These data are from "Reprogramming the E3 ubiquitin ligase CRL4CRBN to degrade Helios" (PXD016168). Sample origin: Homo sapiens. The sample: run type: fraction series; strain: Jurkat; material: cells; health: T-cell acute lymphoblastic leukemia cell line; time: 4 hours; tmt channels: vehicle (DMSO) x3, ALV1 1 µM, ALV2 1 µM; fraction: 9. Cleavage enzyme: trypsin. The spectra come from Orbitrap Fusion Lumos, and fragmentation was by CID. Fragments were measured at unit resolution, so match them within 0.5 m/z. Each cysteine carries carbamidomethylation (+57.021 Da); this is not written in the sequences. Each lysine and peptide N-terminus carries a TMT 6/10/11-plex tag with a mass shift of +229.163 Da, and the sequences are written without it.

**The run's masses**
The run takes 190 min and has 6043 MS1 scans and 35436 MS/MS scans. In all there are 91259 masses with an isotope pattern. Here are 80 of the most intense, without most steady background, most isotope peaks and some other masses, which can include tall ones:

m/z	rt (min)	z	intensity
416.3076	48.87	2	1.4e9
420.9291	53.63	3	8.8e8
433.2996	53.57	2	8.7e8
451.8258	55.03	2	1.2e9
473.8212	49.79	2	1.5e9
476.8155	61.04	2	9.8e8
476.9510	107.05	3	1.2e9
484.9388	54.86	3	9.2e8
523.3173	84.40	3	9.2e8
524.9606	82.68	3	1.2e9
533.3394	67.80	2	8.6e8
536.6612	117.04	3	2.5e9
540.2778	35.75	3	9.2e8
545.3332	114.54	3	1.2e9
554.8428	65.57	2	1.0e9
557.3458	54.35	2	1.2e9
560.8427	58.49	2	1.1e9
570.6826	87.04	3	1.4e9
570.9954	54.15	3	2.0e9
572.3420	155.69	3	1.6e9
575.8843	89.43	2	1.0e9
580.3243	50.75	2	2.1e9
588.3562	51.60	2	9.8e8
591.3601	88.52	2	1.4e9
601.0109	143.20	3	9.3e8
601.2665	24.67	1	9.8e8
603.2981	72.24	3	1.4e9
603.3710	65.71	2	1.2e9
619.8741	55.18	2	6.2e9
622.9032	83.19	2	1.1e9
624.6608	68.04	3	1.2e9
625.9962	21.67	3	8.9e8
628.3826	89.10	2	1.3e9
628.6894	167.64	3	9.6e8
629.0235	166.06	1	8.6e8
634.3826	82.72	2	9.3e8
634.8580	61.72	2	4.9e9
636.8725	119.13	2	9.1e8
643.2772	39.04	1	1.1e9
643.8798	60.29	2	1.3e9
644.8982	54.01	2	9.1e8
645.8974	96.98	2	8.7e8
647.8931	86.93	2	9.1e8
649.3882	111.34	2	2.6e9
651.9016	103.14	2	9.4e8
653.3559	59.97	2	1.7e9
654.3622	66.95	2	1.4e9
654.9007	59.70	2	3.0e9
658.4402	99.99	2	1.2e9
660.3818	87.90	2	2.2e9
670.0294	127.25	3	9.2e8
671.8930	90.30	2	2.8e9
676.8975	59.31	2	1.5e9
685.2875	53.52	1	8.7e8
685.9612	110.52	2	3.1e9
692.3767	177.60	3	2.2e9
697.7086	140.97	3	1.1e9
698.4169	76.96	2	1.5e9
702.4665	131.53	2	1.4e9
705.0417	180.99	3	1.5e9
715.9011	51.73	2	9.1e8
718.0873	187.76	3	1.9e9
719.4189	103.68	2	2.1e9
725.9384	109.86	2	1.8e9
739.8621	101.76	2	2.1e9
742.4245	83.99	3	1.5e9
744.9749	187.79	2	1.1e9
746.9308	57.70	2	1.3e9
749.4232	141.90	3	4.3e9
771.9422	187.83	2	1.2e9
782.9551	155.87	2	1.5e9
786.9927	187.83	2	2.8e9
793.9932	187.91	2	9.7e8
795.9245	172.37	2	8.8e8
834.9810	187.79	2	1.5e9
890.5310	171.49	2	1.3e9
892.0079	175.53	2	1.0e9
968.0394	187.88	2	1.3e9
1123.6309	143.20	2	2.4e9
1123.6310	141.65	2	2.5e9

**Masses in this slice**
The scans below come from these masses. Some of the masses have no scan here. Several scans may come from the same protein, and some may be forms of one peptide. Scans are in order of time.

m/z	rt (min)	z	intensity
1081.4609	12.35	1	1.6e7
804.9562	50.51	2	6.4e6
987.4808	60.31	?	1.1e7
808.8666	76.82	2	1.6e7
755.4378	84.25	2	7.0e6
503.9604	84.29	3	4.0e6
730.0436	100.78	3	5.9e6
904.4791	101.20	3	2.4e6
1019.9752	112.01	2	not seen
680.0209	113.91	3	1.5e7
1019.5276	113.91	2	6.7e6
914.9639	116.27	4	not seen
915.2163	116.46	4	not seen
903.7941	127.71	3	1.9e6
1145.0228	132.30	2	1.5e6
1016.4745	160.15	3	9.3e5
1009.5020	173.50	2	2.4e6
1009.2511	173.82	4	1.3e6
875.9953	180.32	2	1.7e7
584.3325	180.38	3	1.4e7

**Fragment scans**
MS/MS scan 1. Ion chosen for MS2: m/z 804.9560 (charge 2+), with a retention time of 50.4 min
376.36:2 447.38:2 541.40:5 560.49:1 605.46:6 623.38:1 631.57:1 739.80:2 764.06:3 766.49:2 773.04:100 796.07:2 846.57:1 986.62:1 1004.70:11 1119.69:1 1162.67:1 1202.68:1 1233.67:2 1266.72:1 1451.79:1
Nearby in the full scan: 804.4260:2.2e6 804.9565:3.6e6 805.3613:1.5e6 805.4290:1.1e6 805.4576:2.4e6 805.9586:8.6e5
Best hit: LM[Oxidation]DGTSQALAK
Confidence: high
Matched peaks:
m/z 1004.70: y8
m/z 605.46: b3
m/z 796.07: precursor-H2O++
m/z 447.38: y2
m/z 376.36: y1
m/z 1233.67: b10
m/z 1162.67: b9
m/z 560.49: y3
m/z 631.57: y4
m/z 986.62: y8-H2O

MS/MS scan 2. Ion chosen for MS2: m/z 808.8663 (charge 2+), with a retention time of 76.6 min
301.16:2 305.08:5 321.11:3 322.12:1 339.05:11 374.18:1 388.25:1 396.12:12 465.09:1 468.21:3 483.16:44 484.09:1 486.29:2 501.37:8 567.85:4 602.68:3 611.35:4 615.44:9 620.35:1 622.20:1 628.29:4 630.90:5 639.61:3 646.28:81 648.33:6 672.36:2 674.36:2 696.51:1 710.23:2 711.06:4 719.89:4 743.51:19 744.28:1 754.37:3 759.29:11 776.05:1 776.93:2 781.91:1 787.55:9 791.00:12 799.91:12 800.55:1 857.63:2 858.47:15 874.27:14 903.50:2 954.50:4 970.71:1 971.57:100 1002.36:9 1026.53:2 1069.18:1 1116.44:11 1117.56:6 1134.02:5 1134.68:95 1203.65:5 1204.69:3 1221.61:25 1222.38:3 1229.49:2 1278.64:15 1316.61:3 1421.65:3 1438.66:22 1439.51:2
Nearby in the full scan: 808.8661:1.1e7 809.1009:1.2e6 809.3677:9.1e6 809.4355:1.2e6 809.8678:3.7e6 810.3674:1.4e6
Best hit: ASLNGADIYSGCC
Confidence: high
Matched peaks:
m/z 971.57: b8
m/z 1134.68: b9
m/z 646.28: y5
m/z 483.16: y4
m/z 1221.61: b10
m/z 1438.66: b12
m/z 743.51: b6
m/z 1278.64: b11
m/z 858.47: b7
m/z 874.27: y7
m/z 799.91: precursor-H2O++
m/z 396.12: y3
m/z 1116.44: y10
m/z 339.05: y2
m/z 759.29: y6
m/z 615.44: b4
m/z 1002.36: y9
m/z 501.37: b3
m/z 1203.65: b10-H2O
m/z 628.29: y5-H2O
m/z 954.50: b8-NH3
m/z 1421.65: b12-NH3
m/z 1316.61: y12
m/z 321.11: y2-H2O
m/z 1439.51: b12 isotope
m/z 672.36: b5
m/z 388.25: b2
m/z 484.09: y4 isotope

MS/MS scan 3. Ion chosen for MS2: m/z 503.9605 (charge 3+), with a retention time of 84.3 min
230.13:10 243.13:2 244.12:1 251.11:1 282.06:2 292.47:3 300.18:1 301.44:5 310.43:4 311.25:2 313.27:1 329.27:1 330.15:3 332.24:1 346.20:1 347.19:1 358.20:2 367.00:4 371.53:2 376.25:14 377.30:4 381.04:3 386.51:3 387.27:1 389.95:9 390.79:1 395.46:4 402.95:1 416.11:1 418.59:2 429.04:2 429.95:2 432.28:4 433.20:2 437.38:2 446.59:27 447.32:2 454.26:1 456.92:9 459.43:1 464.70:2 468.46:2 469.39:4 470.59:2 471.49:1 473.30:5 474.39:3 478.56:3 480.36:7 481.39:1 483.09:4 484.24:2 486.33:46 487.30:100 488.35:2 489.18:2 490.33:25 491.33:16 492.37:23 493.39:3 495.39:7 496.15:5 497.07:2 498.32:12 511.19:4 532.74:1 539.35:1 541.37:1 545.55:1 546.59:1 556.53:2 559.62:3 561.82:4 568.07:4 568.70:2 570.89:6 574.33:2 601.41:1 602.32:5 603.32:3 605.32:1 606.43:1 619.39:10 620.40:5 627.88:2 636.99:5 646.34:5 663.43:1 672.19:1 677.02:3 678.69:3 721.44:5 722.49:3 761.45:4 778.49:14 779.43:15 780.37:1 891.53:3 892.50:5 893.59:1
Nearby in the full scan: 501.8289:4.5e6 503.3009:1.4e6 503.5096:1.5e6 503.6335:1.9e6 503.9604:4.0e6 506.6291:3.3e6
Best hit: GVTSFGLENK
Confidence: high
Matched peaks:
m/z 487.30: b3
m/z 446.59: b7++
m/z 490.33: y2
m/z 376.25: y1
m/z 778.49: b6
m/z 498.32: precursor-H2O+++
m/z 619.39: y3
m/z 389.95: b6++
m/z 620.40: y3 isotope
m/z 602.32: y3-NH3
m/z 473.30: y2-NH3
m/z 721.44: b5
m/z 377.30: y1 isotope
m/z 891.53: b7
m/z 574.33: b4
m/z 488.35: b3 isotope

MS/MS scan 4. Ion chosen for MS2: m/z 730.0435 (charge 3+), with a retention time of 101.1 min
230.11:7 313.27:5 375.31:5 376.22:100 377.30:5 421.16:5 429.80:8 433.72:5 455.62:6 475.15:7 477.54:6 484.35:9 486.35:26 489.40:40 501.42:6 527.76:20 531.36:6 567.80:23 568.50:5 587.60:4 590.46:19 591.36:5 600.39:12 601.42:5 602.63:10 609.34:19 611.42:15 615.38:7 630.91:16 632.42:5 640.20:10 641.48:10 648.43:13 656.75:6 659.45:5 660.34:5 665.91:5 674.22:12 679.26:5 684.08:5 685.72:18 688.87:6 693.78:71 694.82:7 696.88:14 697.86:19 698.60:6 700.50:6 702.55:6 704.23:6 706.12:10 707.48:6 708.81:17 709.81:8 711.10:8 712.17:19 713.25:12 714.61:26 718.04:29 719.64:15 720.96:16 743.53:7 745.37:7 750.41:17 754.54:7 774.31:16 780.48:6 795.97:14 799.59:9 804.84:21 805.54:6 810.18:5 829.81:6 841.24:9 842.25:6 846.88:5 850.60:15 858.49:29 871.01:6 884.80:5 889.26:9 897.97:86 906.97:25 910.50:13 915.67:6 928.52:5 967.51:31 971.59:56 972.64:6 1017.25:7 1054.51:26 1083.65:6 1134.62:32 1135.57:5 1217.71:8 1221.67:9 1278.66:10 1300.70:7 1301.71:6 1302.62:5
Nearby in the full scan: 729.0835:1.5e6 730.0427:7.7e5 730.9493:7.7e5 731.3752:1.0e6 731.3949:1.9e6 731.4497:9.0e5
Relative to scan 2, this peptide measures about 571.39 Da heavier. Recurring here: scan 2's b3, b4, b6, b7, b8, b9, b10 and b11. Moved by the same mass: scan 2's y2 to 910.50 (y5 here), y3 to 967.51 (y6 here), y4 to 1054.51 (y7 here), y5 to 1217.71 (y8 here).
Best hit: ASLNGADIYSGCCTLK
Confidence: high
Matched peaks:
m/z 376.22: y1
m/z 897.97: b15-H2O++
m/z 971.59: b8
m/z 489.40: y2
m/z 1134.62: b9
m/z 967.51: y6
m/z 858.49: b7
m/z 1054.51: y7
m/z 486.35: b8++
m/z 906.97: b15++
m/z 567.80: b9++
m/z 527.76: y7++
m/z 590.46: y3
m/z 609.34: y8++
m/z 750.41: y4
m/z 630.91: b11-H2O++
m/z 611.42: b10++
m/z 850.60: b14++
m/z 910.50: y5
m/z 600.39: y8-H2O++
m/z 1278.66: b11
m/z 1221.67: b10
m/z 484.35: y6++ or b3-NH3
m/z 711.10: b12-H2O++
m/z 1217.71: y8
m/z 743.53: b6
m/z 615.38: b4
m/z 501.42: b3
m/z 972.64: b8 isotope
m/z 1135.57: b9 isotope
m/z 591.36: y3 isotope
m/z 665.91: y9++
m/z 377.30: y1 isotope

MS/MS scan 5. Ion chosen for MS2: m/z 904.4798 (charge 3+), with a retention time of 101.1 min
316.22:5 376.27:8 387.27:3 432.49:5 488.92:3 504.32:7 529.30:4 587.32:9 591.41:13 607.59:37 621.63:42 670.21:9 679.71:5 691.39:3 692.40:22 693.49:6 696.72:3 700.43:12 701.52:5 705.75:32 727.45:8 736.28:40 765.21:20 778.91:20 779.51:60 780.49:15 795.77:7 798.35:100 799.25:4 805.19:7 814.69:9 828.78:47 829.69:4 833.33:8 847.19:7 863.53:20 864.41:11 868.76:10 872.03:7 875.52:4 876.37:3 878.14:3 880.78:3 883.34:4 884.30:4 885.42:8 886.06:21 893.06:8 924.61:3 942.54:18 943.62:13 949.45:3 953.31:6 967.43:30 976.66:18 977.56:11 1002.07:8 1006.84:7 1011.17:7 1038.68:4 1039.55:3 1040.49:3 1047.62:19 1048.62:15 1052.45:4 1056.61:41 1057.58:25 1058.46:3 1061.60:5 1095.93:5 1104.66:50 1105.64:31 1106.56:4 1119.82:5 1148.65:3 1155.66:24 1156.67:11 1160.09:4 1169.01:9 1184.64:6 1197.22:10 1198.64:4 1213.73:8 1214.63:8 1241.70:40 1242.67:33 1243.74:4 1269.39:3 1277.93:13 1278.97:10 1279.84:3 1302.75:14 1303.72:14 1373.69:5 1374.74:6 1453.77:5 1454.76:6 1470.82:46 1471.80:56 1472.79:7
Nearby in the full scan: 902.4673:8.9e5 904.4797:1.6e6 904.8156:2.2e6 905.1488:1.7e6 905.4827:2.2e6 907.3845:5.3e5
Best hit: DNQIYIAGHPAFVNYSTSQK
Confidence: high
Matched peaks:
m/z 779.51: y5
m/z 1104.66: b8 or b18++
m/z 828.78: b13++
m/z 1470.82: y11
m/z 621.63: b9++
m/z 1056.61: y7
m/z 1241.70: b9
m/z 736.28: y11++
m/z 1242.67: b9 isotope
m/z 705.75: b11++
m/z 967.43: b15++
m/z 1057.58: y7 isotope
m/z 1155.66: y8
m/z 692.40: y4
m/z 863.53: b5
m/z 778.91: b12++
m/z 1047.62: b7
m/z 942.54: y6
m/z 976.66: b6
m/z 1048.62: b7 isotope
m/z 780.49: y5 isotope
m/z 1303.72: y9 isotope
m/z 1302.75: y9
m/z 943.62: y6 isotope
m/z 591.41: y3
m/z 700.43: b4
m/z 864.41: b5 isotope
m/z 1156.67: y8 isotope
m/z 977.56: b6 isotope
m/z 868.76: y14++
m/z 670.21: b10++
m/z 1169.01: b19++
m/z 587.32: b3
m/z 376.27: y1
m/z 1213.73: a9
m/z 504.32: y2
m/z 693.49: y4 isotope
m/z 1454.76: y11-NH3 isotope
m/z 701.52: b4 isotope
m/z 1453.77: y11-NH3
m/z 1373.69: y10
m/z 1038.68: y7-H2O
m/z 924.61: y6-H2O

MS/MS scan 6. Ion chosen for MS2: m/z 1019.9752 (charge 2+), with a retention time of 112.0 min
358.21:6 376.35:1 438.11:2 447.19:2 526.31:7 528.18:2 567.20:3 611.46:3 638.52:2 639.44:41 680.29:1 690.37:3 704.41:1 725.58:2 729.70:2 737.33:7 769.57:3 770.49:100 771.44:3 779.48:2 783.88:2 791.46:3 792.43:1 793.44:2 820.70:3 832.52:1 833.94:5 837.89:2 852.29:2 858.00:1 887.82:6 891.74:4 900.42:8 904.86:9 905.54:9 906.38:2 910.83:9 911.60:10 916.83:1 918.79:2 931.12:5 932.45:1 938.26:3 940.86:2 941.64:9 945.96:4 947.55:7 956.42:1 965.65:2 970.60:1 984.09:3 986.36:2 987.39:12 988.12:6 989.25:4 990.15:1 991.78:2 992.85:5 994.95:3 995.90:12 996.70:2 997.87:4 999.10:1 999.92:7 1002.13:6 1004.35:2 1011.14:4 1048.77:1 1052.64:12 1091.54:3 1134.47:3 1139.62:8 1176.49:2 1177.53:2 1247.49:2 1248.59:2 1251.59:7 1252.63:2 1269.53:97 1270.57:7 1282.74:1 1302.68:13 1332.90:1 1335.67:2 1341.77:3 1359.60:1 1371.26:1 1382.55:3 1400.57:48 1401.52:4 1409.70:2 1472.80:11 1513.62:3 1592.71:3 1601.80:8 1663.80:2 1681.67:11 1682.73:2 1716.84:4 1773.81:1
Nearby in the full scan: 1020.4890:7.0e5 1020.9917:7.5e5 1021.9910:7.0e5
Best hit: QPAIMPGQSYGLEDGSC
Confidence: high
Matched peaks:
m/z 770.49: b5
m/z 1269.53: y12
m/z 1400.57: y13
m/z 639.44: b4
m/z 1302.68: b10
m/z 987.39: y9
m/z 1052.64: b8
m/z 1472.80: b12
m/z 1681.67: y16
m/z 1601.80: b13
m/z 1139.62: b9
m/z 900.42: y8
m/z 1270.57: y12 isotope
m/z 1251.59: y12-H2O
m/z 737.33: y7
m/z 526.31: b3
m/z 358.21: b1
m/z 1401.52: y13 isotope
m/z 1716.84: b14
m/z 1011.14: precursor-H2O++
m/z 1341.77: b11-H2O
m/z 771.44: b5 isotope
m/z 567.20: y5
m/z 1382.55: y13-H2O
m/z 1513.62: y14
m/z 611.46: a4
m/z 1252.63: y12-H2O isotope
m/z 1682.73: y16 isotope
m/z 680.29: y6

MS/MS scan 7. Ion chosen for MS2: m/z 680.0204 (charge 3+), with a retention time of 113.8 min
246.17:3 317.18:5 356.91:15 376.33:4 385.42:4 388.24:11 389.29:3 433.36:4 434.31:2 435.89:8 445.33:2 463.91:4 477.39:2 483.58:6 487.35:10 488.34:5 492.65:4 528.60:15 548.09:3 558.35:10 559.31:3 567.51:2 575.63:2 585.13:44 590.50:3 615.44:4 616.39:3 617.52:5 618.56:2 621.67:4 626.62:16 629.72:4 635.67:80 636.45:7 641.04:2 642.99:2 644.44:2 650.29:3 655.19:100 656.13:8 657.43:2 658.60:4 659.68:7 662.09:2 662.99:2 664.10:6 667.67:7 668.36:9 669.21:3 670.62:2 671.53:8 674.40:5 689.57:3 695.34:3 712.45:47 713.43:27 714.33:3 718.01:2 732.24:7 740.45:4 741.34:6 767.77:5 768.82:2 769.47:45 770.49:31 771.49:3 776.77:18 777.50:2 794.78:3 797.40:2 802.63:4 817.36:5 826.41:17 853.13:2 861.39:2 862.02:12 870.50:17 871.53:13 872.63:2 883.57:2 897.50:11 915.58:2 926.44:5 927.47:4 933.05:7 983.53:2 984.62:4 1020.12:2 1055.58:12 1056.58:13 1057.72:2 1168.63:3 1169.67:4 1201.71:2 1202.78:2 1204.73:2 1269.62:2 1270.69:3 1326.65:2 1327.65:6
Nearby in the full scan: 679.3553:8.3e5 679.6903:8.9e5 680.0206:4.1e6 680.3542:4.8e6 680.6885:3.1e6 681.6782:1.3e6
Best hit: FYEAGEELTGPGAVAAAR
Confidence: high
Matched peaks:
m/z 655.19: b10-H2O++
m/z 635.67: b9++
m/z 712.45: y8
m/z 769.47: y9
m/z 585.13: b8++
m/z 713.43: y8 isotope
m/z 776.77: b13++
m/z 826.41: b14++
m/z 870.50: y10
m/z 626.62: b9-H2O++
m/z 356.91: y8++
m/z 1055.58: b7
m/z 388.24: y4
m/z 487.35: y5
m/z 558.35: y6
m/z 435.89: y10++
m/z 317.18: y3
m/z 926.44: b6
m/z 385.42: y9++
m/z 615.44: y7
m/z 927.47: b6 isotope
m/z 740.45: b4
m/z 1168.63: b8
m/z 246.17: y2
m/z 559.31: y6 isotope
m/z 389.29: y4 isotope
m/z 797.40: b5
m/z 1326.65: b10
m/z 983.53: y11
m/z 1269.62: b9

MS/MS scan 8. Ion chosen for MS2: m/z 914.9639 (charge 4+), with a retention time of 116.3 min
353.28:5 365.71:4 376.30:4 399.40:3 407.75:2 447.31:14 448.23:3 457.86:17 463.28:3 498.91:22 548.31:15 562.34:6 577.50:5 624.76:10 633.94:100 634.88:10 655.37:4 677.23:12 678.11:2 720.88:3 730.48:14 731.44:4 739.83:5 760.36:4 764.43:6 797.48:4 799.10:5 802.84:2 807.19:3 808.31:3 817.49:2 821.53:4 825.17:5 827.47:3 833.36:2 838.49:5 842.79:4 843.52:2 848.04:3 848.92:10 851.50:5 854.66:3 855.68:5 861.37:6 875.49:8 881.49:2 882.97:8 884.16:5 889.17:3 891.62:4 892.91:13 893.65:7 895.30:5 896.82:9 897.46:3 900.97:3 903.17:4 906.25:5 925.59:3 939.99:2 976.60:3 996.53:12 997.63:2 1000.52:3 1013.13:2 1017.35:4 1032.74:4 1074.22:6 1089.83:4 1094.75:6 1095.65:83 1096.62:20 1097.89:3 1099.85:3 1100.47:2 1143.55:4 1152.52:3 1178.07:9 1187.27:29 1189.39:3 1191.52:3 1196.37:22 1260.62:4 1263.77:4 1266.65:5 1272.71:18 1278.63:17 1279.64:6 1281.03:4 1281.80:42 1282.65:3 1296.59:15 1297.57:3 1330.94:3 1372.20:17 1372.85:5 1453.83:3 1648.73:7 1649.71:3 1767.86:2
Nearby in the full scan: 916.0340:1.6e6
Best hit: AYLGYQAVPSGSSGSLSTSSSSSPPGTPSPADAK
Confidence: high
Matched peaks:
m/z 633.94: y11++
m/z 1095.65: b8
m/z 1281.80: y26++
m/z 1187.27: b23-H2O++
m/z 1196.37: b23++
m/z 498.91: b7++
m/z 1096.62: b8 isotope
m/z 1272.71: y26-H2O++
m/z 457.86: y7++
m/z 1372.20: b27++
m/z 548.31: b8++
m/z 730.48: y5
m/z 447.31: y2
m/z 892.91: y17-H2O++
m/z 677.23: y12++
m/z 996.53: b7
m/z 562.34: y3
m/z 1074.22: y21++
m/z 764.43: y14++
m/z 577.50: b3
m/z 1266.65: y11
m/z 797.48: b5
m/z 731.44: y5 isotope
m/z 376.30: y1
m/z 365.71: y5++
m/z 720.88: y13++
m/z 448.23: y2 isotope
m/z 925.59: b6
m/z 1767.86: b16
m/z 817.49: y6

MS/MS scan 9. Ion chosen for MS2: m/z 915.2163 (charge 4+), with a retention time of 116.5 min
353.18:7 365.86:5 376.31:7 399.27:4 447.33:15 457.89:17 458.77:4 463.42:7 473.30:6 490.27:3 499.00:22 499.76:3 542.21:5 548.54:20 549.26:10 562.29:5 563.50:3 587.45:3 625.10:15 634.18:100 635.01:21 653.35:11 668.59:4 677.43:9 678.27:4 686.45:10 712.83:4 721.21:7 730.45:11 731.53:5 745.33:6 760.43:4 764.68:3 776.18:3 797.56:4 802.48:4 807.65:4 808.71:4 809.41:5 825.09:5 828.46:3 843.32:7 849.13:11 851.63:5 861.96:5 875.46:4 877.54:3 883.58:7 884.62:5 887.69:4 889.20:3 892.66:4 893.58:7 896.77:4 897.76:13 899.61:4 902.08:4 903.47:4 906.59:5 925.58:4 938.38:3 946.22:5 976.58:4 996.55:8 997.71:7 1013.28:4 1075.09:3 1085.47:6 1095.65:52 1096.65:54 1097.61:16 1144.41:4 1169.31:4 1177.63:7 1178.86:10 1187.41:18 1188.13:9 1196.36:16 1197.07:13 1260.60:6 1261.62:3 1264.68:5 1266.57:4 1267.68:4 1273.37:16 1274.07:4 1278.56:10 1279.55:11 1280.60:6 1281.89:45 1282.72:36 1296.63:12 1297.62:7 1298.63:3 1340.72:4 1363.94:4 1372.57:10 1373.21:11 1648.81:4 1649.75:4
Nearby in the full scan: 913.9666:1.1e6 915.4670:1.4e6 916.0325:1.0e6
Best hit: AYLGYQAVPSGSSGSLSTSSSSSPPGTPSPADAK isolated at M+1
Confidence: high
Matched peaks:
m/z 634.18: y11++
m/z 1095.65: b8
m/z 1281.89: y26++
m/z 499.00: b7++
m/z 548.54: b8++
m/z 457.89: y7++
m/z 1196.36: b23++
m/z 447.33: y2
m/z 730.45: y5
m/z 1279.55: b10
m/z 1372.57: b27++
m/z 677.43: y12++
m/z 996.55: b7
m/z 376.31: y1
m/z 1280.60: b10 isotope
m/z 562.29: y3
m/z 731.53: y5 isotope
m/z 902.08: y17++
m/z 797.56: b5
m/z 925.58: b6

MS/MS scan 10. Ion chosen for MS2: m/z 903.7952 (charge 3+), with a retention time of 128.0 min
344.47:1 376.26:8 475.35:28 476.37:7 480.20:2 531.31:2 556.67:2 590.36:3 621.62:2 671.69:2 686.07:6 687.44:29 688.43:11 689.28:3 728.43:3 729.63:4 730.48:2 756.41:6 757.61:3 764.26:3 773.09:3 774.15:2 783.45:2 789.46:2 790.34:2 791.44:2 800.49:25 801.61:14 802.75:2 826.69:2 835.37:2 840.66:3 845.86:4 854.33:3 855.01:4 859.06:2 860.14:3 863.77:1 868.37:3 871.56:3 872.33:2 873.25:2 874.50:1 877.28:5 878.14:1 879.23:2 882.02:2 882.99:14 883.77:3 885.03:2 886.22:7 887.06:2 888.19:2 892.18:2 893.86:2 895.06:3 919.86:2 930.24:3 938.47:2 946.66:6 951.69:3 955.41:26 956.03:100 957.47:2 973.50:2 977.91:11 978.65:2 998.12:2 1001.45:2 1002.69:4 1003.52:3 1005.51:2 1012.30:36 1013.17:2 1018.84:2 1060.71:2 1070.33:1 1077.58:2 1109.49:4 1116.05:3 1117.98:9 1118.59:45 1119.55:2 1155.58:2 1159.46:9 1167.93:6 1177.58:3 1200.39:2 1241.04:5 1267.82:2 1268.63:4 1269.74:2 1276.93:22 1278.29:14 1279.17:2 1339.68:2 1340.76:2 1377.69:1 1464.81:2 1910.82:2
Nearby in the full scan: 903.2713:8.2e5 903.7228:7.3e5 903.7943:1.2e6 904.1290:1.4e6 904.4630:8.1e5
Best hit: YSFESIREESSYSDIPDVK
Confidence: high
Matched peaks:
m/z 1012.30: b15++
m/z 687.44: y4
m/z 475.35: y2
m/z 955.41: b14++
m/z 800.49: y5
m/z 801.61: y5 isotope
m/z 977.91: y15++
m/z 688.43: y4 isotope
m/z 1159.46: y18++
m/z 1117.98: b17++
m/z 376.26: y1
m/z 476.37: y2 isotope
m/z 686.07: b9++
m/z 756.41: b4
m/z 1002.69: y7
m/z 729.63: b10++
m/z 1116.05: y17++
m/z 757.61: b4 isotope
m/z 590.36: y3
m/z 854.33: b12++
m/z 1003.52: y7 isotope
m/z 728.43: a4
m/z 1060.71: b16++
m/z 1339.68: y10

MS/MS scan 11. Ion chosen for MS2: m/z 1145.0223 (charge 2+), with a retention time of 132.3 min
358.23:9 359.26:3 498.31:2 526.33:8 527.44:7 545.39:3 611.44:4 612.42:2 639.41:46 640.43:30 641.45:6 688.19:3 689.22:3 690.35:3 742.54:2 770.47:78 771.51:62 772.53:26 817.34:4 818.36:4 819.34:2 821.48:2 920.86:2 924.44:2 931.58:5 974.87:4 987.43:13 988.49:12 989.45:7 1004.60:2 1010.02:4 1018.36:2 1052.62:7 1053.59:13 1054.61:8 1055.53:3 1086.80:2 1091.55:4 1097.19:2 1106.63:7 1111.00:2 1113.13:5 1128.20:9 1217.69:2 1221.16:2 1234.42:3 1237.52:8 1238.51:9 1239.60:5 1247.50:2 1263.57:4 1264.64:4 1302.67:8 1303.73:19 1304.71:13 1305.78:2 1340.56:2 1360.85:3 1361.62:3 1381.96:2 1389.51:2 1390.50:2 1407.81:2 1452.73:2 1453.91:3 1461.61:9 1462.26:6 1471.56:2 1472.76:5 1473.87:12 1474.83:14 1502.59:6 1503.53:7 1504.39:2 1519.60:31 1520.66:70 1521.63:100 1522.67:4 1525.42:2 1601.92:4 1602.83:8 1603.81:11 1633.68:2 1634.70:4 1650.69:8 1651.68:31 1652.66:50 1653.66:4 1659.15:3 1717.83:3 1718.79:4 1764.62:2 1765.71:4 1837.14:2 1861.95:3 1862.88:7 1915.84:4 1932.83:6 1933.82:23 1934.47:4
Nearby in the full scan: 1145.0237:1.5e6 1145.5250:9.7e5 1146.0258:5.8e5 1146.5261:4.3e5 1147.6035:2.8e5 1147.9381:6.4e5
Compared with scan 6, the neutral mass is about 250.09 Da heavier. Recurring here: scan 6's b1, b3, b4, b5, b8, b10, b12 and b13. Shifted by that mass: scan 6's y5 to 817.34 (y7 here), y7 to 987.43 (y9 here), y9 to 1237.52 (y11 here), y12 to 1519.60 (y14 here), y13 to 1650.69 (y15 here).
Best hit: QPAIMPGQSYGLEDGSCSY
Confidence: high
Matched peaks:
m/z 770.47: b5
m/z 639.41: b4
m/z 1519.60: y14
m/z 987.43: y9
m/z 358.23: b1
m/z 526.33: b3
m/z 1302.67: b10
m/z 1650.69: y15
m/z 1237.52: y11
m/z 1052.62: b8
m/z 1502.59: y14-NH3
m/z 1472.76: b12
m/z 817.34: y7
m/z 1601.92: b13
m/z 611.44: a4
m/z 359.26: b1 isotope
m/z 688.19: y6
m/z 742.54: a5

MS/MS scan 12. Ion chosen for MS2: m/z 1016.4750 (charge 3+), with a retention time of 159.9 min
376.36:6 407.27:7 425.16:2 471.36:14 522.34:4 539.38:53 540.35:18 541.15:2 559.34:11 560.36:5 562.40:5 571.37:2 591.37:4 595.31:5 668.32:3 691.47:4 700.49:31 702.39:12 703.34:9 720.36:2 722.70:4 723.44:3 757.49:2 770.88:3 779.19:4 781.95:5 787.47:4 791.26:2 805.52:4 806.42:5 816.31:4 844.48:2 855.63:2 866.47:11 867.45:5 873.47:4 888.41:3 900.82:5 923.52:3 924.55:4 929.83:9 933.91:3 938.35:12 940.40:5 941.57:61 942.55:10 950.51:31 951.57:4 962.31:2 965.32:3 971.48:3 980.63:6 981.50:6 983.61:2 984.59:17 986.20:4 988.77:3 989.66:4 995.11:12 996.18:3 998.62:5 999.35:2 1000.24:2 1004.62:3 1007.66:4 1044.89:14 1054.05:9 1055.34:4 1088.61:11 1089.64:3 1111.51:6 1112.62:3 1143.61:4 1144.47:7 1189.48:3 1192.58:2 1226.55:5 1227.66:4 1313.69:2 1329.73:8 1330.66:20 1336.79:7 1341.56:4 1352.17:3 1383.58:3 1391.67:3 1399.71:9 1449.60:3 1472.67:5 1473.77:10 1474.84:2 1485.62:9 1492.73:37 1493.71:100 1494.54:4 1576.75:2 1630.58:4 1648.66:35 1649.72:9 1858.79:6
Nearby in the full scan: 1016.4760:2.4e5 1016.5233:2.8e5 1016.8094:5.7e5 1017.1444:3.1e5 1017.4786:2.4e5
Best hit: MTEEFDEDSGDYPLTM[Oxidation]PGPQWK
Confidence: high
Matched peaks:
m/z 941.57: y6
m/z 1648.66: b12
m/z 700.49: y10++
m/z 471.36: y6++
m/z 1044.89: b16-H2O++
m/z 702.39: b4-H2O
m/z 1088.61: y7
m/z 942.55: y6 isotope
m/z 1399.71: y10
m/z 1485.62: b11
m/z 929.83: b14++
m/z 1054.05: b16++
m/z 1649.72: b12 isotope
m/z 1336.79: b21++
m/z 376.36: y1
m/z 980.63: b15++
m/z 1111.51: b7
m/z 1858.79: b14
m/z 595.31: y8++
m/z 1226.55: b8
m/z 781.95: y11++
m/z 562.40: y2
m/z 787.47: y4
m/z 924.55: y6-NH3
m/z 1227.66: b8 isotope
m/z 873.47: b13++
m/z 591.37: b3
m/z 923.52: y6-H2O
m/z 1089.64: y7 isotope
m/z 1112.62: b7 isotope
m/z 971.48: b15-H2O++
m/z 720.36: b4
m/z 844.48: y5
m/z 1313.69: b9

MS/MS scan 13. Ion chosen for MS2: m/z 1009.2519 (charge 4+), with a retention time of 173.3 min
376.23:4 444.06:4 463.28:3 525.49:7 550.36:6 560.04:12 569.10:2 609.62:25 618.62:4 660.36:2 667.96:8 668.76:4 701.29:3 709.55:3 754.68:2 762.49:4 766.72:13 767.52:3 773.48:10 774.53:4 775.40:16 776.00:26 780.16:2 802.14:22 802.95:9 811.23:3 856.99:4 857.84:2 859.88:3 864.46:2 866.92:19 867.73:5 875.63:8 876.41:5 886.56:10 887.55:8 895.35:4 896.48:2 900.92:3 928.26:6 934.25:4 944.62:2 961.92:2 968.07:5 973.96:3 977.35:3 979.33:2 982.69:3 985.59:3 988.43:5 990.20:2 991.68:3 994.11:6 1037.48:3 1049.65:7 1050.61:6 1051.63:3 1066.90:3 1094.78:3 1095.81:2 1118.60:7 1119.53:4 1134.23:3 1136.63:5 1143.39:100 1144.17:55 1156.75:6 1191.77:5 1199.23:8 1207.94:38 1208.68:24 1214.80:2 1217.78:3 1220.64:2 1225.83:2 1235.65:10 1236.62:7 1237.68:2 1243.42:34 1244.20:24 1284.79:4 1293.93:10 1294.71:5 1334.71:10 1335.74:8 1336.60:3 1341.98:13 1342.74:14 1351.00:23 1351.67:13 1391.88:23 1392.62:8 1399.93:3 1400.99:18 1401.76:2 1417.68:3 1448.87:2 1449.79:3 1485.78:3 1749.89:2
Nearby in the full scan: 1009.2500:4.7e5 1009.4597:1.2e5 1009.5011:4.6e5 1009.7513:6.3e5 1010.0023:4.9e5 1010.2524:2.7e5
Best hit: NGDGSLLYSVVNTAEPDADEEETHPVDLSSLSSK
Confidence: high
Matched peaks:
m/z 1143.39: y19++
m/z 1207.94: y20++
m/z 1243.42: y21++
m/z 1351.00: y23++
m/z 775.40: b13++
m/z 1341.98: y23-H2O++ or y23-NH3++
m/z 1334.71: b11
m/z 1235.65: b10
m/z 773.48: b6
m/z 1293.93: y22++
m/z 886.56: b7
m/z 875.63: b15++
m/z 1335.74: b11 isotope
m/z 1118.60: b9-H2O
m/z 1236.62: b10 isotope
m/z 1049.65: b8
m/z 550.36: y3
m/z 1136.63: b9
m/z 774.53: b6 isotope
m/z 376.23: y1
m/z 1094.78: y18++
m/z 1449.79: y25++
m/z 463.28: y2
m/z 1448.87: b12
m/z 1749.89: b15
m/z 660.36: b5

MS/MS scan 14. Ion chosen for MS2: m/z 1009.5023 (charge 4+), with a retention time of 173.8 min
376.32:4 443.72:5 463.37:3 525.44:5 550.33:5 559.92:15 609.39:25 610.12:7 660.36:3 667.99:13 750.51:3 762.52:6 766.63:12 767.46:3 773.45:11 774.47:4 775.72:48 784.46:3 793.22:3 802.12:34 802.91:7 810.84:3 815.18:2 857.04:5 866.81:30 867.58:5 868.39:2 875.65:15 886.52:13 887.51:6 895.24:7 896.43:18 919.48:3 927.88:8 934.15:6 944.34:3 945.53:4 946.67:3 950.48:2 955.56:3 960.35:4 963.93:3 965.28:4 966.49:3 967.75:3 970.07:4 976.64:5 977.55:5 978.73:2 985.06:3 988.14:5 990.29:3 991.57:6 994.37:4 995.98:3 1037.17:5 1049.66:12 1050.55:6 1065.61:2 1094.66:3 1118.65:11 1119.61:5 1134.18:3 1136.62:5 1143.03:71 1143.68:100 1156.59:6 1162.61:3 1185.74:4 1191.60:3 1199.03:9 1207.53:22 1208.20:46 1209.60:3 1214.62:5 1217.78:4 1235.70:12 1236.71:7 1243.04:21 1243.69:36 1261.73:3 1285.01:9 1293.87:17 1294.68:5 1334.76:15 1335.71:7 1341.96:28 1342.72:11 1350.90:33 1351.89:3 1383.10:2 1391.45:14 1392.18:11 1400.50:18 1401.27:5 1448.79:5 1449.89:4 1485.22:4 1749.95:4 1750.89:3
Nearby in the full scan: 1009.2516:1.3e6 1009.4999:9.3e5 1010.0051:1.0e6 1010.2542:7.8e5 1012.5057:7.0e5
Best hit: NGDGSLLYSVVNTAEPDADEEETHPVDLSSLSSK isolated at M+1
Confidence: high
Matched peaks:
m/z 1143.03: y19++
m/z 775.72: b13++
m/z 1350.90: y23++
m/z 1341.96: y23-H2O++
m/z 1207.53: y20++
m/z 1243.04: y21++
m/z 1400.50: y24++
m/z 1293.87: y22++
m/z 875.65: b15++
m/z 1334.76: b11
m/z 1391.45: y24-H2O++
m/z 886.52: b7
m/z 667.99: b11++
m/z 1049.66: b8
m/z 1235.70: b10
m/z 1118.65: b9-H2O
m/z 773.45: b6
m/z 1199.03: y20-H2O++ or y20-NH3++
m/z 1285.01: y22-H2O++ or y22-NH3++
m/z 1236.71: b10 isotope
m/z 1335.71: b11 isotope
m/z 1050.55: b8 isotope
m/z 887.51: b7 isotope
m/z 550.33: y3
m/z 1448.79: b12
m/z 1037.17: y17++
m/z 1136.62: b9
m/z 774.47: b6 isotope
m/z 376.32: y1
m/z 1749.95: b15
m/z 1094.66: y18++
m/z 1750.89: b15 isotope
m/z 463.37: y2
m/z 1261.73: y10
m/z 660.36: b5
m/z 950.48: y7

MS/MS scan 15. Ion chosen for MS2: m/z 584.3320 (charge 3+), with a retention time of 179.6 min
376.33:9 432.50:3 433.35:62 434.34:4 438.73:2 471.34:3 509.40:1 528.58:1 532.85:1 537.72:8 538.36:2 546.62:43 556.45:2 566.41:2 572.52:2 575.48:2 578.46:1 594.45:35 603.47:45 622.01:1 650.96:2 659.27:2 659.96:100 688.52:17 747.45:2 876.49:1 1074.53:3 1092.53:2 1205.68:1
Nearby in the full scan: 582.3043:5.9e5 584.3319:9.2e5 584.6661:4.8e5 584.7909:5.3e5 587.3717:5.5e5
Best hit: CFPLEDTLLGK
Confidence: high
Matched peaks:
m/z 659.96: b9++
m/z 433.35: y2
m/z 603.47: b8++
m/z 546.62: b7++ or y3
m/z 594.45: b8-H2O++
m/z 688.52: b10++
m/z 376.33: y1
m/z 537.72: b7-H2O++
m/z 434.34: y2 isotope
m/z 1074.53: b7-H2O
m/z 747.45: b4
m/z 1092.53: b7
m/z 876.49: b5
m/z 1205.68: b8

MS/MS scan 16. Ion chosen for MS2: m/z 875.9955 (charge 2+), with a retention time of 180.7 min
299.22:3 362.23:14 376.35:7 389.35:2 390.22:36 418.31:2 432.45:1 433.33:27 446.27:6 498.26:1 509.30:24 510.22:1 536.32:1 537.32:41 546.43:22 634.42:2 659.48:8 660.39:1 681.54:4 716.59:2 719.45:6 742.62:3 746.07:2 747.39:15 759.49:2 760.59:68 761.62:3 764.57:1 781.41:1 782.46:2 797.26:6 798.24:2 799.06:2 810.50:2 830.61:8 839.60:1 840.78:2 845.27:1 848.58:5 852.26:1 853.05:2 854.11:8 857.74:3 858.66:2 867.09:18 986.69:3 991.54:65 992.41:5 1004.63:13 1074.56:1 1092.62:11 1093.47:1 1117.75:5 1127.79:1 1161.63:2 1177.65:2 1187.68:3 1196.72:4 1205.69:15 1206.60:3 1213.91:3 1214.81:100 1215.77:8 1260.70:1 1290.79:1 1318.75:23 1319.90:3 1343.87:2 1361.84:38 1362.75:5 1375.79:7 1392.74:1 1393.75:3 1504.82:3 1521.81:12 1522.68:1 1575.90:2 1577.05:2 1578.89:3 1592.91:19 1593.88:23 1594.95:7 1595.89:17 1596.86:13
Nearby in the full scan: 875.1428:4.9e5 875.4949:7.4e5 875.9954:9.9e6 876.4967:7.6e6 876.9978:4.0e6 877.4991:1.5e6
The same neutral mass as scan 15, at another charge. Shared peaks include scan 15's b4, b7, b8, y1 and y2.
Best hit: CFPLEDTLLGK
Confidence: high
Matched peaks:
m/z 1214.81: y9
m/z 760.59: y5
m/z 991.54: b6
m/z 537.32: b2
m/z 1361.84: y10
m/z 390.22: b1
m/z 433.33: y2
m/z 509.30: a2
m/z 1318.75: b9
m/z 546.43: y3
m/z 867.09: precursor-H2O++
m/z 1205.69: b8
m/z 747.39: b4
m/z 362.23: a1
m/z 1004.63: y7
m/z 1092.62: b7
m/z 659.48: y4
m/z 1215.77: y9 isotope
m/z 1375.79: b10
m/z 376.35: y1
m/z 719.45: a4
m/z 848.58: a5
m/z 1117.75: y8
m/z 992.41: b6 isotope
m/z 1362.75: y10 isotope
m/z 1196.72: y9-H2O
m/z 681.54: y10++
m/z 1187.68: b8-H2O
m/z 742.62: y5-H2O
m/z 761.62: y5 isotope
m/z 1319.90: b9 isotope
m/z 986.69: y7-H2O
m/z 1206.60: b8 isotope
m/z 634.42: b3
m/z 1074.56: b7-H2O
m/z 660.39: y4 isotope
m/z 1093.47: b7 isotope

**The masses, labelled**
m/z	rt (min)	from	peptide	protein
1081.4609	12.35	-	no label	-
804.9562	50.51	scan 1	LM[Oxidation]DGTSQALAK	WAPL
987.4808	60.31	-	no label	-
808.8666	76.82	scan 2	ASLNGADIYSGCC	HNRNPL
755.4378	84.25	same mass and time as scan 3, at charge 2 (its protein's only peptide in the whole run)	GVTSFGLENK	GZMA (rests on one peptide)
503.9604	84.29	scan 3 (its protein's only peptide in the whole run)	GVTSFGLENK	GZMA (rests on one peptide)
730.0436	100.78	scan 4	ASLNGADIYSGCCTLK	HNRNPL
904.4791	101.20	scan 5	DNQIYIAGHPAFVNYSTSQK	HNRNPL
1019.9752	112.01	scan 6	QPAIMPGQSYGLEDGSC	HNRNPL
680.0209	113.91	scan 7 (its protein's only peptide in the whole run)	FYEAGEELTGPGAVAAAR	FBRS (rests on one peptide)
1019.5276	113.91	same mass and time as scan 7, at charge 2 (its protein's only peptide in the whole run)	FYEAGEELTGPGAVAAAR	FBRS (rests on one peptide)
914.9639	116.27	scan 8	AYLGYQAVPSGSSGSLSTSSSSSPPGTPSPADAK	CEBPB
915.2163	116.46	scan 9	AYLGYQAVPSGSSGSLSTSSSSSPPGTPSPADAK isolated at M+1	CEBPB
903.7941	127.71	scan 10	YSFESIREESSYSDIPDVK	LRRC8A
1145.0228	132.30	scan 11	QPAIMPGQSYGLEDGSCSY	HNRNPL
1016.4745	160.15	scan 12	MTEEFDEDSGDYPLTM[Oxidation]PGPQWK	STAG1
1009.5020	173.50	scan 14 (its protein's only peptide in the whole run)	NGDGSLLYSVVNTAEPDADEEETHPVDLSSLSSK isolated at M+1	BRD9 (rests on one peptide)
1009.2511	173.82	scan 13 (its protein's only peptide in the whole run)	NGDGSLLYSVVNTAEPDADEEETHPVDLSSLSSK	BRD9 (rests on one peptide)
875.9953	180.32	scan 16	CFPLEDTLLGK	WAPL
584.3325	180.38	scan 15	CFPLEDTLLGK	WAPL

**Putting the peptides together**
- Scans 1, 15 and 16: 2 peptides of Wings apart-like protein homolog (WAPL, Q7Z5K2). These scans cover residues 133-143 and 314-324 of its 1190 residues.
- Scans 2, 4, 5, 6 and 11: 5 peptides of Heterogeneous nuclear ribonucleoprotein L (HNRNPL, P14866). These scans cover residues 159-178, 249-264 and 456-474 of its 589 residues.